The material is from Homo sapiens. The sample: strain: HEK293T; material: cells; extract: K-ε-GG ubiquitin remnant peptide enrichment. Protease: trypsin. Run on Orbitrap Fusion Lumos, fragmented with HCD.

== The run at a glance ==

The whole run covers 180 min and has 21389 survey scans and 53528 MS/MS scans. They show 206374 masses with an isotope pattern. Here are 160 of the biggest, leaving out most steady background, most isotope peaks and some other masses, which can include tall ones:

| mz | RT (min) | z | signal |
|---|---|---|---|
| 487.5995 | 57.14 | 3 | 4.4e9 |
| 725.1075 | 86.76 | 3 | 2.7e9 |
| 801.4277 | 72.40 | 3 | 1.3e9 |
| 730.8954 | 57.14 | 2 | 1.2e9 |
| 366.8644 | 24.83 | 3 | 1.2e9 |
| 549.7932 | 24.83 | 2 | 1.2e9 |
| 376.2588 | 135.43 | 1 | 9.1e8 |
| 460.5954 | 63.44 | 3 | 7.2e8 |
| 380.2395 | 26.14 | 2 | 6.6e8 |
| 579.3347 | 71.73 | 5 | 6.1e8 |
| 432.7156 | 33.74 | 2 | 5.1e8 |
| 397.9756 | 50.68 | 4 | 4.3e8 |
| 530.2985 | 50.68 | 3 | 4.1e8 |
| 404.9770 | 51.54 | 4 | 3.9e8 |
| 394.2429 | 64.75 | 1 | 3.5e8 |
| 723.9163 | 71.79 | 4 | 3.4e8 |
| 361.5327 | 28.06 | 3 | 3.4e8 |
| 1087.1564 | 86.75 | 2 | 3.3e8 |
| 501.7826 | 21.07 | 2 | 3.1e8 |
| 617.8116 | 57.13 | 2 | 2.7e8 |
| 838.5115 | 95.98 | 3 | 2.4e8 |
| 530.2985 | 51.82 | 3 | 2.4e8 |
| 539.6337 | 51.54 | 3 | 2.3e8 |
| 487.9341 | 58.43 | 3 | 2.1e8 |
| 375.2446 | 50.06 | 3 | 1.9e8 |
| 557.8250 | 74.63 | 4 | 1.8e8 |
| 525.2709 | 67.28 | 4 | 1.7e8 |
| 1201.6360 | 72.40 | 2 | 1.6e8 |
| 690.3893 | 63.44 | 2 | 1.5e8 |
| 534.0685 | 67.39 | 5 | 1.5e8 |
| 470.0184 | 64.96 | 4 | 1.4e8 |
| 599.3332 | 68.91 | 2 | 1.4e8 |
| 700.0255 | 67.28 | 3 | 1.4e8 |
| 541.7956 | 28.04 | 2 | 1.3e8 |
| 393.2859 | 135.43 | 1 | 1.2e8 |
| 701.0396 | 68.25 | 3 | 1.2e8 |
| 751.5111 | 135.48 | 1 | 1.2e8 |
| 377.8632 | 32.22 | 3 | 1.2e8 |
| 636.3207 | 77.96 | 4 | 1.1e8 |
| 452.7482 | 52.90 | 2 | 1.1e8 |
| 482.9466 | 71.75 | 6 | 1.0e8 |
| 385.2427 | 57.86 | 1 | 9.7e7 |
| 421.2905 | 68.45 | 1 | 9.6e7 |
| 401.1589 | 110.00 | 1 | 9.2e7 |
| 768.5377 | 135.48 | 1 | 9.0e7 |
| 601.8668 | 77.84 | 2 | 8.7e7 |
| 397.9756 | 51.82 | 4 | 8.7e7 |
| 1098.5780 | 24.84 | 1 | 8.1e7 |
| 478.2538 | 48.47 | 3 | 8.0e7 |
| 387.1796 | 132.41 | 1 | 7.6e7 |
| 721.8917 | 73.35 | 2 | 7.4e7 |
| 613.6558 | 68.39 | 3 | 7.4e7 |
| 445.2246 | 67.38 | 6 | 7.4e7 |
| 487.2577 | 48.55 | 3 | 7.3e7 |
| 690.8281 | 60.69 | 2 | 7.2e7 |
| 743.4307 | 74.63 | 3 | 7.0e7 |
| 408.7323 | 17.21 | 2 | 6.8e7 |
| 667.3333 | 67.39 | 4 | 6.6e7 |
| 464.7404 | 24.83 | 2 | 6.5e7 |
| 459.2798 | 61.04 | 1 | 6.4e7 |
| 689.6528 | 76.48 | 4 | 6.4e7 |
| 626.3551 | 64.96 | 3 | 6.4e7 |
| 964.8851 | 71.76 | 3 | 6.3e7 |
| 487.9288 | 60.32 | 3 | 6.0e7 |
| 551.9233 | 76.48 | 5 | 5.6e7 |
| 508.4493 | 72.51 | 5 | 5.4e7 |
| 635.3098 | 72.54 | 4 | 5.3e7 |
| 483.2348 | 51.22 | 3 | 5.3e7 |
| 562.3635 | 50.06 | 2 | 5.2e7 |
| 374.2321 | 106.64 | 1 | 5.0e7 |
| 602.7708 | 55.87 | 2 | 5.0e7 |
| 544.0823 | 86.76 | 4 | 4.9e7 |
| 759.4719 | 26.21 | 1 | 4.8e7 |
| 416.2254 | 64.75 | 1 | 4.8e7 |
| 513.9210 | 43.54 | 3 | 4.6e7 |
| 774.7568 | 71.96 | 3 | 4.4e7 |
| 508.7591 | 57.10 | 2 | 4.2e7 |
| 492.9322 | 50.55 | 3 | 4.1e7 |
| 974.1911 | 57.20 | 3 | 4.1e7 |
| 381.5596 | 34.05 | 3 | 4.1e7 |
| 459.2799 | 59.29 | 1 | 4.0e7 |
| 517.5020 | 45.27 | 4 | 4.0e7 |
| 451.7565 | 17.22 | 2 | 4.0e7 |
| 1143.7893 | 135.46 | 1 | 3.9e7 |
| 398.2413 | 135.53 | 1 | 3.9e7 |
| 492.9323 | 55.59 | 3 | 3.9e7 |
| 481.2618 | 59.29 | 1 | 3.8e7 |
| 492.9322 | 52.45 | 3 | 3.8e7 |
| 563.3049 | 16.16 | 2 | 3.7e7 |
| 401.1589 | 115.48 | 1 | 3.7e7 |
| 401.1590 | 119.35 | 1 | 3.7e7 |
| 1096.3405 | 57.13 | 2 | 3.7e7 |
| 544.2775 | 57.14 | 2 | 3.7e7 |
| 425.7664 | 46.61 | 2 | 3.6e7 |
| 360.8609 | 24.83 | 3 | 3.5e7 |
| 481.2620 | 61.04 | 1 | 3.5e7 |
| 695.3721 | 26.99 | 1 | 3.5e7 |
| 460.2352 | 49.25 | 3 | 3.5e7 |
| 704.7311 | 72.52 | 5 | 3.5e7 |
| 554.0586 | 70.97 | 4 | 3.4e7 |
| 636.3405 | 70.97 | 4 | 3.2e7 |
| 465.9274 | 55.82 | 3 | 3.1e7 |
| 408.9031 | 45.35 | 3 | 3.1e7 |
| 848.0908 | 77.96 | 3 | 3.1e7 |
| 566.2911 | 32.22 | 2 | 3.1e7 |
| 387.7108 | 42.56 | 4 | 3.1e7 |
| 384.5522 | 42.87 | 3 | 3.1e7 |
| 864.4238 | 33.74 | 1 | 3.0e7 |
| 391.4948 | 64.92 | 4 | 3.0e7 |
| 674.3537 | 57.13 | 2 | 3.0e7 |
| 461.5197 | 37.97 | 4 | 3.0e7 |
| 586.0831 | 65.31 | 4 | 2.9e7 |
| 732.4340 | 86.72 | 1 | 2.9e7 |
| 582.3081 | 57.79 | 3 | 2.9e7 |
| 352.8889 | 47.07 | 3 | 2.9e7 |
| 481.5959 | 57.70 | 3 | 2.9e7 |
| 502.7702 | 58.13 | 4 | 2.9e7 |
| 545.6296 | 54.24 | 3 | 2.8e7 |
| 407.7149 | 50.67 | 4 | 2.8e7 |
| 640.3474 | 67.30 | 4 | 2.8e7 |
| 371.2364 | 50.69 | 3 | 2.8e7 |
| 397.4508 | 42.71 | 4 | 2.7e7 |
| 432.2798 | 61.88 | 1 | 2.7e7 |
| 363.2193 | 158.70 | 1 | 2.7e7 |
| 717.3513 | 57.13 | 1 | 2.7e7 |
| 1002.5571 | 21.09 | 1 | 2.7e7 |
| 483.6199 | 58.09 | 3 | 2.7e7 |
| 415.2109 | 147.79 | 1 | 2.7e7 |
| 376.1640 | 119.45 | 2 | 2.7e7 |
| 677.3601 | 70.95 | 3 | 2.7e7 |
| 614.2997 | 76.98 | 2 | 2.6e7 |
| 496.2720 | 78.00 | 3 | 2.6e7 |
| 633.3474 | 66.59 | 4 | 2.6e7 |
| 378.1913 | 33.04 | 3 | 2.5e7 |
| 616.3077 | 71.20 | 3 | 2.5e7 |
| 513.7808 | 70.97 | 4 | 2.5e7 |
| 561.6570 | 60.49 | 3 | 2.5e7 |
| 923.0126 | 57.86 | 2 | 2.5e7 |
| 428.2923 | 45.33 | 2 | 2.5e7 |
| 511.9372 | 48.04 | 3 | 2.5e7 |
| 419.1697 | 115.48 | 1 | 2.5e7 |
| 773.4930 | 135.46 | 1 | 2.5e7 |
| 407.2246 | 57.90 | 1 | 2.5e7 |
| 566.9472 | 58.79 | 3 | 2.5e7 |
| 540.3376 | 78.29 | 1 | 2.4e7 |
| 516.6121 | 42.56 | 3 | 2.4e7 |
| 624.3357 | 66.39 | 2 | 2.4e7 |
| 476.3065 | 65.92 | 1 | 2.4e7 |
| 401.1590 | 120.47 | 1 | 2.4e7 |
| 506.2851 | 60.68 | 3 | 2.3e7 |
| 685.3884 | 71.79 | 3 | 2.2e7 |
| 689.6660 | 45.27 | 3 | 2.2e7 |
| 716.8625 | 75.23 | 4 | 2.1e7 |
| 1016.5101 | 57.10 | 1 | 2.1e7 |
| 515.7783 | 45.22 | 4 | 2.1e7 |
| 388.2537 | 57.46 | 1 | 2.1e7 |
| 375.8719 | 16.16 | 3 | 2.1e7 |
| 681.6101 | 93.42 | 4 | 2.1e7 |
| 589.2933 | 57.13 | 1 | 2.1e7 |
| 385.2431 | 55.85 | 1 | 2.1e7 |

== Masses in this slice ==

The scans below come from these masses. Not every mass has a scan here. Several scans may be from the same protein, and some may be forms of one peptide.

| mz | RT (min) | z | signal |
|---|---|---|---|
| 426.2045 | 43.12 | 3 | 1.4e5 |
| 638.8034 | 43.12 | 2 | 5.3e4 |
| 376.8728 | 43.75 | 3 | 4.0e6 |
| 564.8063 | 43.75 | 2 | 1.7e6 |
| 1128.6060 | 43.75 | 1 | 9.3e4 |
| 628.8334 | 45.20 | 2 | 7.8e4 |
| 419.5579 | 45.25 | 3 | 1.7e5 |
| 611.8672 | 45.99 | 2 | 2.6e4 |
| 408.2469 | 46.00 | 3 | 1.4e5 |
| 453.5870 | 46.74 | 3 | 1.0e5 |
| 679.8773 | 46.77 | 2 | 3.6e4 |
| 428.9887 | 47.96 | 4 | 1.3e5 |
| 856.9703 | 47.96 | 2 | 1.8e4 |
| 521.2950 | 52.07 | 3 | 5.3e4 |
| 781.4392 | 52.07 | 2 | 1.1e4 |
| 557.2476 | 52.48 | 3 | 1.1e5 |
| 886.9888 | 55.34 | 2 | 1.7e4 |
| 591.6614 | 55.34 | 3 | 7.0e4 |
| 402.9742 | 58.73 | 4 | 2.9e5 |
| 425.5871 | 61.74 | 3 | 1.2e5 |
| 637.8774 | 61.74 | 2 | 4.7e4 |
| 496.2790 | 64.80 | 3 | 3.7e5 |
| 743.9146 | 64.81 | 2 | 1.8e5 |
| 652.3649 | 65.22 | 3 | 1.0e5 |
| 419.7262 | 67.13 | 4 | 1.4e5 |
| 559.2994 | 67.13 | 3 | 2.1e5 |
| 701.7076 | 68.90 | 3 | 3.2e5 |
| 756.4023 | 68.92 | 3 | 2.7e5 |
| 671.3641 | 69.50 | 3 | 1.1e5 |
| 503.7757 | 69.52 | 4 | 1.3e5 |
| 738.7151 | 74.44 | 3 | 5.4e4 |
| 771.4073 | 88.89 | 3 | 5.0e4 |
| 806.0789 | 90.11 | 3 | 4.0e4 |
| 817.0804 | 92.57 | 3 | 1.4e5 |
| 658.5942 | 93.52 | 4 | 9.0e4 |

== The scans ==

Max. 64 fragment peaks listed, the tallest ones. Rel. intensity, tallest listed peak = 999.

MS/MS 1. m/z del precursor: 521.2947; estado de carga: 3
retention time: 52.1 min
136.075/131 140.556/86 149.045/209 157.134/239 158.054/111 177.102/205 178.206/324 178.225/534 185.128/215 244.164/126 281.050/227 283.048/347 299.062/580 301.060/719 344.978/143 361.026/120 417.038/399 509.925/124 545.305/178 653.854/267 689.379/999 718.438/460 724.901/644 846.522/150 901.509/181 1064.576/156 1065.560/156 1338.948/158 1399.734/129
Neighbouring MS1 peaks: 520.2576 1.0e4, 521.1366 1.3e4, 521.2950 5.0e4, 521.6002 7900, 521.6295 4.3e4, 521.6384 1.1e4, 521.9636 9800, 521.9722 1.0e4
Peak assignments: 136.075: immonium Y, 157.134: a(2), 185.128: b(2), 545.305: y(5), 653.854: y(10)++, 689.379: y(11)++, 724.901: y(12)++, 901.509: y(8), 1064.576: y(9)
Likeliest peptide: LAAK(+114.04)YLDKELAGR
ID confidence: 99%
Source protein: Golgi-associated PDZ and coiled-coil motif-containing protein (GOPC, Q9HD26)

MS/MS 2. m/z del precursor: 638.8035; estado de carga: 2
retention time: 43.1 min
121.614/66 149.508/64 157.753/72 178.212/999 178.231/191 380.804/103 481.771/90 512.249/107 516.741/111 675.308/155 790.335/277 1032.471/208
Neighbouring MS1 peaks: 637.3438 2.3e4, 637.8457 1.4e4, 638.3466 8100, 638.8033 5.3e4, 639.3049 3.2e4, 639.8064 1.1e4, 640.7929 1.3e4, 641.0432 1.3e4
Peak assignments: 512.249: y(4), 516.741: y(7)++, 675.308: y(5), 790.335: y(6), 1032.471: y(7)
Likeliest peptide: LMK(+114.04)DYYSSR
ID confidence: 99%
Source protein: Protein CMSS1 (CMSS1, Q9BQ75)

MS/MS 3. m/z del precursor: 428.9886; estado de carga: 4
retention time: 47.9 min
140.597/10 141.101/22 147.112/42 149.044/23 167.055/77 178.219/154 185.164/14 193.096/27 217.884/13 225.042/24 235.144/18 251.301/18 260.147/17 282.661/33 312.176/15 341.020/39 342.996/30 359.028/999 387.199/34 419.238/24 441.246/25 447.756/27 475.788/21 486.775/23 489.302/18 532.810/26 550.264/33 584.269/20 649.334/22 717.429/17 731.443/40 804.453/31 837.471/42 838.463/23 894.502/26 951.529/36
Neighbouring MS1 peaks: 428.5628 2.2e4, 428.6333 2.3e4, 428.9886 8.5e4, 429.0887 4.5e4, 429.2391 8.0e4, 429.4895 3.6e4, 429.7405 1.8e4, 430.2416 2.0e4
Peak assignments: 147.112: y(1), 387.199: b(3), 447.756: y(6)++, 489.302: y(4), 532.810: y(8)++, 550.264: b(4), 649.334: b(5), 731.443: y(5), 804.453: y(12)-H2O++, 894.502: y(6), 951.529: y(7)
Likeliest peptide: SGK(+114.04)YVLGYK(+114.04)QTLK
ID confidence: 85%
Source protein: Large ribosomal subunit protein eL30 (RPL30, P62888)

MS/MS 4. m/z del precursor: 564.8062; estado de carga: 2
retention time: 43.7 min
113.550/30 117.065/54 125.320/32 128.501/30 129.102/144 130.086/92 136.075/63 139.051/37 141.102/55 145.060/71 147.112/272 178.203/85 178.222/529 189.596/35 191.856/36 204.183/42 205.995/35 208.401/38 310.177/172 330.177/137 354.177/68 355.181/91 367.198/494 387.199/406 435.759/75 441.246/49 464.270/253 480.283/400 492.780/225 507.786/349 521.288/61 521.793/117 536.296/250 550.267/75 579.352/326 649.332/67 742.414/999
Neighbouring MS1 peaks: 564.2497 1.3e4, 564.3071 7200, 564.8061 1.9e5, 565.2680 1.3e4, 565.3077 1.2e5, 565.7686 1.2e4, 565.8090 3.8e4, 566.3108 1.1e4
Against scan 3, the neutral mass is about 584.33 Da lighter. Shared peaks include that scan's b(3), b(4), b(5) and y(1). Shifted by that mass: scan 3's y(6) to 310.177 (y(2) here), y(7) to 367.198 (y(3) here).
Peak assignments: 117.065: a(2), 129.102: y(1)-H2O, 130.086: y(1)-NH3, 136.075: immonium Y, 145.060: b(2), 147.112: y(1), 310.177: y(2), 367.198: y(3), 387.199: b(3), 480.283: y(4), 492.780: y(7)++, 521.288: y(8)++, 550.267: b(4), 579.352: y(5), 649.332: b(5), 742.414: y(6)
Likeliest peptide: SGK(+114.04)YVLGYK
ID confidence: 99%
Source protein: Large ribosomal subunit protein eL30 (RPL30, P62888)

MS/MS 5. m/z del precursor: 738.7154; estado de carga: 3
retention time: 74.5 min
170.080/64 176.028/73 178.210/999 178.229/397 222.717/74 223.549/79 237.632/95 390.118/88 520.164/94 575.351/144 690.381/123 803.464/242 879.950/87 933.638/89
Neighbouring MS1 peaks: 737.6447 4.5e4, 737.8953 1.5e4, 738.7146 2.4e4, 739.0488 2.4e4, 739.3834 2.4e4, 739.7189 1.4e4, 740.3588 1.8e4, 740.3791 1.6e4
Peak assignments: 575.351: y(4), 690.381: y(5), 803.464: y(6)
Likeliest peptide: QYLQEVGYTDTILDVK(+114.04)SK
ID confidence: 55%
Source protein: Striatin (STRN, O43815), if the peptide is right

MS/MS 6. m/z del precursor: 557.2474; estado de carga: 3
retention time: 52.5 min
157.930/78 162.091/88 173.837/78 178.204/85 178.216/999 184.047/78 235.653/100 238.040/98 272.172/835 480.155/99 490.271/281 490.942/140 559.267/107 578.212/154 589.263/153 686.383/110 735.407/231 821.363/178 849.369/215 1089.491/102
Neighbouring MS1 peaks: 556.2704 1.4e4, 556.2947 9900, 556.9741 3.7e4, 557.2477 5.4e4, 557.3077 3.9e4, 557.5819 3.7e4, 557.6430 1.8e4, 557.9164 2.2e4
Peak assignments: 272.172: y(2), 480.155: GC(+57.02)FD internal, 559.267: b(4), 578.212: PYSDD internal, 589.263: y(5), 821.363: b(6), 849.369: y(7)
Likeliest peptide: K(+114.04)VGC(+57.02)FDPYSDDPR
ID confidence: 90%
Source protein: Lethal(2) giant larvae protein homolog 1 (LLGL1, Q15334)

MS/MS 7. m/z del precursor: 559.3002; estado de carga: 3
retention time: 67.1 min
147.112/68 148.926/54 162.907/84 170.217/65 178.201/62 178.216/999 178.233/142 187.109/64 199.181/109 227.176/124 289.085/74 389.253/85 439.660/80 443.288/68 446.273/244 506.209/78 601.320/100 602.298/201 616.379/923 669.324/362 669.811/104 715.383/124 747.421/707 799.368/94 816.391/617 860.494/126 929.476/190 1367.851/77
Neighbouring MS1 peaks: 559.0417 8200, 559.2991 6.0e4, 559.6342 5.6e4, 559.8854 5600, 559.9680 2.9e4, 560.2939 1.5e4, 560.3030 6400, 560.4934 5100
Peak assignments: 147.112: y(1), 187.109: a(2), 389.253: y(2), 446.273: y(3), 616.379: y(5), 669.324: b(6), 747.421: y(6), 799.368: b(7)-NH3, 816.391: b(7), 929.476: b(8)
Likeliest peptide: DVKPDNFLMGLGK(+114.04)K
ID confidence: 98%
Source protein: Casein kinase I isoform epsilon (CSNK1E, P49674) (or a close relative)

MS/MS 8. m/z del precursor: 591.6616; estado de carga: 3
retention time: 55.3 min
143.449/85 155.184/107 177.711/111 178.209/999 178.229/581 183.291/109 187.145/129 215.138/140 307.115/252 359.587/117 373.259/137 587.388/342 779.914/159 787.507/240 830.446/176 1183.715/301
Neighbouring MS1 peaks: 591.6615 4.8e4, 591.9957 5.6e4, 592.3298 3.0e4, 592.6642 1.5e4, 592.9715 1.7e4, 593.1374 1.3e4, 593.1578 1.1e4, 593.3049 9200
Peak assignments: 187.145: a(2), 215.138: b(2), 373.259: y(3), 587.388: y(5), 779.914: y(14)++, 787.507: y(7), 830.446: y(15)++, 1183.715: y(10)
Likeliest peptide: ITGC(+57.02)ASPGK(+114.04)TVTIVVR
ID confidence: 90%
Source protein: T-complex protein 1 subunit delta (CCT4, P50991)

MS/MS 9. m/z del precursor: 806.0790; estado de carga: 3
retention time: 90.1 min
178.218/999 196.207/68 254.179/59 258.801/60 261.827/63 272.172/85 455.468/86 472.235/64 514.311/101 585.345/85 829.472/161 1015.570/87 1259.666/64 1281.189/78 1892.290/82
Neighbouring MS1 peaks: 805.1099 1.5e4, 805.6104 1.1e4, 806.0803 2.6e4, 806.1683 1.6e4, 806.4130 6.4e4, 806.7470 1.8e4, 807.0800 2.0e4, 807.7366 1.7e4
Peak assignments: 272.172: y(2), 514.311: y(3), 585.345: y(4), 829.472: y(6), 1015.570: y(8)
Likeliest peptide: EATEEQSALPTLMSVMLAK(+114.04)PR
ID confidence: 90%
Source protein: Serine/threonine-protein kinase tousled-like 2 (TLK2, Q86UE8)

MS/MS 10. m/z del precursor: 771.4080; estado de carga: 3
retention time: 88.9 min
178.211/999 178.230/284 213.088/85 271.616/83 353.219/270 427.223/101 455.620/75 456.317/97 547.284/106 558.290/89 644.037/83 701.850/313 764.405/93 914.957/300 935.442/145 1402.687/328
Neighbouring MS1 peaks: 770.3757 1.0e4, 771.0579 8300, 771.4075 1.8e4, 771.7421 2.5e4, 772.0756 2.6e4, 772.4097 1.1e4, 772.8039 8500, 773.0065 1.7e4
Peak assignments: 353.219: b(4)-H2O, 701.850: y(10)++, 914.957: y(14)++, 935.442: y(7), 1402.687: y(10)
Likeliest peptide: LGLSIPDLTPK(+114.04)QVDMWQTR
ID confidence: 60%
Source protein: Transmembrane protein 65 (TMEM65, Q6PI78), if the peptide is right

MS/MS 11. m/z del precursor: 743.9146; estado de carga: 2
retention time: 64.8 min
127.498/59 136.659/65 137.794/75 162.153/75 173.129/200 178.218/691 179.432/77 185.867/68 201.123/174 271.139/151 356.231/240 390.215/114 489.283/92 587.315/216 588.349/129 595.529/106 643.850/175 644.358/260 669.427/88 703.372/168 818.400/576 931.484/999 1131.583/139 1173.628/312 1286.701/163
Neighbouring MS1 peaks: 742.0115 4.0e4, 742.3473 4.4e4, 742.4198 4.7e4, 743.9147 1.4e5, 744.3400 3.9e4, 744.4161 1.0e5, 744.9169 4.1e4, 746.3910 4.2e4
Peak assignments: 173.129: a(2), 201.123: b(2), 356.231: LK(+114.04) internal, 390.215: y(3), 489.283: y(4), 587.315: y(9)++, 588.349: y(5), 643.850: y(10)++, 669.427: b(5), 703.372: y(6), 818.400: y(7), 931.484: y(8), 1173.628: y(9), 1286.701: y(10)
Likeliest peptide: SILK(+114.04)IDDVVNTR
ID confidence: 99%
Source protein: T-complex protein 1 subunit delta (CCT4, P50991)

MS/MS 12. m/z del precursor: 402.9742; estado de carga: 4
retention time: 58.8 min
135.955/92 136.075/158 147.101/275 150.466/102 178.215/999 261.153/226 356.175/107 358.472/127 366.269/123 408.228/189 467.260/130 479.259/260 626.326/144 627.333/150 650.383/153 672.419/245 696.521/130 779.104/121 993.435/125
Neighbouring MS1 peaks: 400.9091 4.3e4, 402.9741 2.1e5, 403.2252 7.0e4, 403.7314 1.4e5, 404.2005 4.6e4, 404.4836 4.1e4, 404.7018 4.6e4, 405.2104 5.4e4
Peak assignments: 261.153: y(2), 408.228: y(3), 467.260: b(3)-H2O, 479.259: y(4), 626.326: y(5)
Likeliest peptide: EK(+114.04)LKQELFAFNK
ID confidence: 60%
Other contenders: EKLK(+114.04)QELFAFNK (30%)
Positional isomers that this scan does not fully resolve.
Source protein: Lethal(2) giant larvae protein homolog 1 (LLGL1, Q15334)

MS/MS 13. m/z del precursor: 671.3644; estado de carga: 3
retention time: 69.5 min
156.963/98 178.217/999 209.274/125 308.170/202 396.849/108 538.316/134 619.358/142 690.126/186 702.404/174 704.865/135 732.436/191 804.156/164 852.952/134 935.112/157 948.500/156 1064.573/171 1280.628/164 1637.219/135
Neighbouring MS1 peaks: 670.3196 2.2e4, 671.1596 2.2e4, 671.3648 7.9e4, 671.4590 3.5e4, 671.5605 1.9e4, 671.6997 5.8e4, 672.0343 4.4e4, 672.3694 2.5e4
Peak assignments: 308.170: b(3), 619.358: b(6), 702.404: y(5), 732.436: b(7), 852.952: y(14)++, 948.500: b(9), 1064.573: y(8), 1280.628: y(10)
Likeliest peptide: GIHPTIISESFQK(+114.04)ALEK
ID confidence: 90%
Source protein: T-complex protein 1 subunit delta (CCT4, P50991)

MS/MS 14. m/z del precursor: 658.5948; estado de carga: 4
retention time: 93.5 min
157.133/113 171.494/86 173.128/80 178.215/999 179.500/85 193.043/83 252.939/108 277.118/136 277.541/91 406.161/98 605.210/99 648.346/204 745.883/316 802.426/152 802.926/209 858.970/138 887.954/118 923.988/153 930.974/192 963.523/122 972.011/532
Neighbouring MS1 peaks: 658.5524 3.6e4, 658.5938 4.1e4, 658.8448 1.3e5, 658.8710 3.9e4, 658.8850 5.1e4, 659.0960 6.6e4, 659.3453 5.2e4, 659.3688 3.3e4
Peak assignments: 157.133: a(2), 406.161: FEE internal, 648.346: y(15)+++, 745.883: y(11)++, 802.426: y(12)++, 802.926: y(12)++ isotope, 858.970: y(13)++, 972.011: y(15)++
Likeliest peptide: ALFEEVPELLTEAEK(+114.04)KEWVEK
ID confidence: 25%
Other contenders: ALFEEVPELLTEAEKK(+114.04)EWVEK (25%); ALFEEVPELLTEAEKKEWVEK(+114.04) (10%)
Positional isomers that this scan does not fully resolve.
Source protein: Bifunctional purine biosynthesis protein ATIC (ATIC, P31939), if the peptide is right

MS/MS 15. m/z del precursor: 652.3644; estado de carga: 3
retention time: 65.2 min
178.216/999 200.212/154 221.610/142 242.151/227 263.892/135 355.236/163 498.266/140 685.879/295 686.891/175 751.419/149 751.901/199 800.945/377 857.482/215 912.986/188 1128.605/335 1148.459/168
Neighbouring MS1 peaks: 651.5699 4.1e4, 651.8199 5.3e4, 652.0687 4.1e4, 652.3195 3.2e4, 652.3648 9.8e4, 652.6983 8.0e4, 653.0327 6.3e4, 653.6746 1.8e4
Peak assignments: 242.151: b(2), 355.236: b(3), 685.879: y(10)++, 800.945: y(12)++, 857.482: y(13)++, 912.986: y(14)-NH3++, 1128.605: y(9)
Likeliest peptide: LQLVMK(+114.04)SGKYVLGYK(+114.04)
ID confidence: 20%
Other contenders: LQLVMK(+114.04)SGK(+114.04)YVLGYK (15%)
Positional isomers that this scan does not fully resolve.
Source protein: Large ribosomal subunit protein eL30 (RPL30, P62888), if the peptide is right

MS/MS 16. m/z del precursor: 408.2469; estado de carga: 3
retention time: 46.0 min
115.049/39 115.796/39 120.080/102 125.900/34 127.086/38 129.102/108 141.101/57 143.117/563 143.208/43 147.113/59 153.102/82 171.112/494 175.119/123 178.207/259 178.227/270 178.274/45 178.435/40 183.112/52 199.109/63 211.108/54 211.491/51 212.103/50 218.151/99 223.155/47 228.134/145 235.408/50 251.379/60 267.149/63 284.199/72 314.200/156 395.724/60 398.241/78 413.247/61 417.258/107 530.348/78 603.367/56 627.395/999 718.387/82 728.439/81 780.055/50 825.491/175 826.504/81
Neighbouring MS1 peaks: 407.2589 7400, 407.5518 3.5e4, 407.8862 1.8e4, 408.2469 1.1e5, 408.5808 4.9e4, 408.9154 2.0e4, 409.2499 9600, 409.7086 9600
Peak assignments: 143.117: a(2), 153.102: b(2)-H2O, 171.112: b(2), 175.119: y(1), 199.109: PT internal, 212.103: NP internal, 228.134: LN internal, 284.199: b(3), 314.200: y(4)++, 398.241: b(4), 413.247: y(6)++, 417.258: y(2), 530.348: y(3), 627.395: y(4), 728.439: y(5), 825.491: y(6)
Likeliest peptide: AVLNPTPIK(+114.04)R
ID confidence: 99%
Source protein: Rho-related GTP-binding protein RhoG (RHOG, P84095)

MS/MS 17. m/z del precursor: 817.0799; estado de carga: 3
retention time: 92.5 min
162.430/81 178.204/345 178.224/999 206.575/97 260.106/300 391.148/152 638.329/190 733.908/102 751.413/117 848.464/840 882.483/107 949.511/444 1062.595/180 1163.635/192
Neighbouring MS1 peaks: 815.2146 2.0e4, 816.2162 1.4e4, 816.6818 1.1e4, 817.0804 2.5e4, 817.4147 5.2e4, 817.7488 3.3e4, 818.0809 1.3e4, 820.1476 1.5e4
Peak assignments: 260.106: b(2), 391.148: b(3), 638.329: y(6), 751.413: y(7), 848.464: y(8), 949.511: y(9), 1062.595: y(10), 1163.635: y(11)
Likeliest peptide: VC(+57.02)MVYDLYK(+114.04)TLTPISAAYAR
ID confidence: 90%
Source protein: Bifunctional purine biosynthesis protein ATIC (ATIC, P31939)

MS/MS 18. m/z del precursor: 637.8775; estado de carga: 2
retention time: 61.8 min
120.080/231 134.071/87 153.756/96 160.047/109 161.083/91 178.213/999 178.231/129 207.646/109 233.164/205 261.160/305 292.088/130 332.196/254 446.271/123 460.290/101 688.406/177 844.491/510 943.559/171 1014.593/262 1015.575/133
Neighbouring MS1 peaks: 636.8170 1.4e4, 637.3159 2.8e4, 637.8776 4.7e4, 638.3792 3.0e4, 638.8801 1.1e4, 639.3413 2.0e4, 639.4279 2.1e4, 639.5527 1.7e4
Peak assignments: 120.080: immonium F, 233.164: a(2), 261.160: b(2), 332.196: b(3), 446.271: y(3), 688.406: y(5), 844.491: y(7), 943.559: y(8), 1014.593: y(9)
Likeliest peptide: FLAVGVLEGK(+114.04)K
ID confidence: 98%
Source protein: Ubiquitin carboxyl-terminal hydrolase 25 (USP25, Q9UHP3)

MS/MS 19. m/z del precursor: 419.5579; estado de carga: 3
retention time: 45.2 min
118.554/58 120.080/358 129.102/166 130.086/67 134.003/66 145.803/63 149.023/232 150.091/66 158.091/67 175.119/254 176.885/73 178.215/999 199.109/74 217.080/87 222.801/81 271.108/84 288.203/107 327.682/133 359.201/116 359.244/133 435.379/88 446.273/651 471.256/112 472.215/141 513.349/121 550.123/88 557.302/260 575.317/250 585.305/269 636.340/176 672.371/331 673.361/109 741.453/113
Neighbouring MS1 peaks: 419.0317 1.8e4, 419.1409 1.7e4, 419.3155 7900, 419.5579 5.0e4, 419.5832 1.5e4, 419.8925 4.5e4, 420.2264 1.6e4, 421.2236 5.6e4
Peak assignments: 158.091: y(1)-NH3, 175.119: y(1), 288.203: y(2), 327.682: y(6)-H2O++, 359.244: y(3), 446.273: y(4), 471.256: K(+114.04)DL internal, 472.215: b(3), 557.302: y(5)-H2O, 575.317: y(5), 585.305: b(4), 672.371: y(6)
Likeliest peptide: NK(+114.04)DLPESALR
ID confidence: 99%
Source protein: Bifunctional purine biosynthesis protein ATIC (ATIC, P31939)

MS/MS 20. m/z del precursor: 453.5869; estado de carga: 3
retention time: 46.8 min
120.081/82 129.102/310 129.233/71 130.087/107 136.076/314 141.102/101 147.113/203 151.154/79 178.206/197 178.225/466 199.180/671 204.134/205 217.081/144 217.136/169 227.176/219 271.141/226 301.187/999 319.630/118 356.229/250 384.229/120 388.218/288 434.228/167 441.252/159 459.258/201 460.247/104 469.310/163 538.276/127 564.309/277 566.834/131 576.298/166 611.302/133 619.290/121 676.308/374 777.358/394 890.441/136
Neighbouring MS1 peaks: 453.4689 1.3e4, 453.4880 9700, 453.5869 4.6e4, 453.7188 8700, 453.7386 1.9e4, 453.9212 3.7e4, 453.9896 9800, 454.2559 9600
Peak assignments: 129.102: y(1)-H2O, 130.087: y(1)-NH3, 147.113: y(1), 199.180: a(2), 204.134: y(2), 227.176: b(2), 301.187: y(3), 356.229: LK(+114.04) internal, 388.218: y(4), 441.252: y(5)-H2O, 459.258: y(5), 469.310: b(3), 619.290: y(6), 676.308: y(7), 777.358: y(8), 890.441: y(9)
Likeliest peptide: LLK(+114.04)ITGC(+57.02)ASPGK
ID confidence: 99%
Source protein: T-complex protein 1 subunit delta (CCT4, P50991)

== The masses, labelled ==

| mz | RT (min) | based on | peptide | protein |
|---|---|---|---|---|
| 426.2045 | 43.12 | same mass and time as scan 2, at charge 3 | LMK(+114.04)DYYSSR | CMSS1 |
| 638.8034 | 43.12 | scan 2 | LMK(+114.04)DYYSSR | CMSS1 |
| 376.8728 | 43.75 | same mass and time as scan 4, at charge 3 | SGK(+114.04)YVLGYK | RPL30 |
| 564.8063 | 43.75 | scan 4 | SGK(+114.04)YVLGYK | RPL30 |
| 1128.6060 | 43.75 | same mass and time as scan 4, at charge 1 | SGK(+114.04)YVLGYK | RPL30 |
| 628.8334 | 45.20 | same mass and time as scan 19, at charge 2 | NK(+114.04)DLPESALR | ATIC |
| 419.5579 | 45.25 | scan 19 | NK(+114.04)DLPESALR | ATIC |
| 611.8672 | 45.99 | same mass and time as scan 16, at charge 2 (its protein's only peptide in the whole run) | AVLNPTPIK(+114.04)R | RHOG (rests on one peptide) |
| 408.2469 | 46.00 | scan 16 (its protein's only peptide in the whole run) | AVLNPTPIK(+114.04)R | RHOG (rests on one peptide) |
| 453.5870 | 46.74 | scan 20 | LLK(+114.04)ITGC(+57.02)ASPGK | CCT4 |
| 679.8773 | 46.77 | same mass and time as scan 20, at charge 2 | LLK(+114.04)ITGC(+57.02)ASPGK | CCT4 |
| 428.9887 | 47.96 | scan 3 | SGK(+114.04)YVLGYK(+114.04)QTLK | RPL30 |
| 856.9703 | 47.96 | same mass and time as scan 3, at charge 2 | SGK(+114.04)YVLGYK(+114.04)QTLK | RPL30 |
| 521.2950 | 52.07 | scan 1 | LAAK(+114.04)YLDKELAGR | GOPC |
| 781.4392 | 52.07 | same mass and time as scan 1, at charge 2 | LAAK(+114.04)YLDKELAGR | GOPC |
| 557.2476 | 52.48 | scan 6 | K(+114.04)VGC(+57.02)FDPYSDDPR | LLGL1 |
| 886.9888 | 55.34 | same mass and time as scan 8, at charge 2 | ITGC(+57.02)ASPGK(+114.04)TVTIVVR | CCT4 |
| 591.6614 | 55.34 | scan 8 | ITGC(+57.02)ASPGK(+114.04)TVTIVVR | CCT4 |
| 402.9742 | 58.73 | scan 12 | EK(+114.04)LKQELFAFNK (site uncertain) | LLGL1 |
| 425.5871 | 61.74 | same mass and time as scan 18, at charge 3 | FLAVGVLEGK(+114.04)K | USP25 |
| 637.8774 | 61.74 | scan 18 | FLAVGVLEGK(+114.04)K | USP25 |
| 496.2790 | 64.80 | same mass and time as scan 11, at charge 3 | SILK(+114.04)IDDVVNTR | CCT4 |
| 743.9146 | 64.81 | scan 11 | SILK(+114.04)IDDVVNTR | CCT4 |
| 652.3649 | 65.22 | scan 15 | LQLVMK(+114.04)SGKYVLGYK(+114.04) (only a guess) | RPL30, if the peptide is right |
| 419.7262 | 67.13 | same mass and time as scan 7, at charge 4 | DVKPDNFLMGLGK(+114.04)K | CSNK1E (or a close relative) |
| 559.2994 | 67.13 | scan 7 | DVKPDNFLMGLGK(+114.04)K | CSNK1E (or a close relative) |
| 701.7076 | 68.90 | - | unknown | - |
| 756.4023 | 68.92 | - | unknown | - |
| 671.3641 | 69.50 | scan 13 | GIHPTIISESFQK(+114.04)ALEK | CCT4 |
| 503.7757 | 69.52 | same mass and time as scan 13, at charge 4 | GIHPTIISESFQK(+114.04)ALEK | CCT4 |
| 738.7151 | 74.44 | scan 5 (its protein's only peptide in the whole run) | QYLQEVGYTDTILDVK(+114.04)SK (uncertain) | STRN, if the peptide is right (rests on one peptide) |
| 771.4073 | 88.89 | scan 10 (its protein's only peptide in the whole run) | LGLSIPDLTPK(+114.04)QVDMWQTR (uncertain) | TMEM65, if the peptide is right (rests on one peptide) |
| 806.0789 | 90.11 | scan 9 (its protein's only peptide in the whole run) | EATEEQSALPTLMSVMLAK(+114.04)PR | TLK2 (rests on one peptide) |
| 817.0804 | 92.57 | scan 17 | VC(+57.02)MVYDLYK(+114.04)TLTPISAAYAR | ATIC |
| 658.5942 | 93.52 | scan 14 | ALFEEVPELLTEAEK(+114.04)KEWVEK (only a guess) | ATIC, if the peptide is right |

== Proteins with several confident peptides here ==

- Scans 3 and 4: 2 peptides of Large ribosomal subunit protein eL30 (RPL30, P62888). These scans cover residues 24-36 of its 115 residues. Scan 15 may belong here too.
- Scans 6 and 12: 2 peptides of Lethal(2) giant larvae protein homolog 1 (LLGL1, Q15334). These scans cover residues 16-27 and 502-514 of its 1064 residues.
- Scans 8, 11, 13 and 20: 4 peptides of T-complex protein 1 subunit delta (CCT4, P50991). These scans cover residues 127-143, 373-391 and 528-539 of its 539 residues.
- Scans 17 and 19: 2 peptides of Bifunctional purine biosynthesis protein ATIC (ATIC, P31939). These scans cover residues 286-305 and 407-416 of its 592 residues. Scan 14 may belong here too.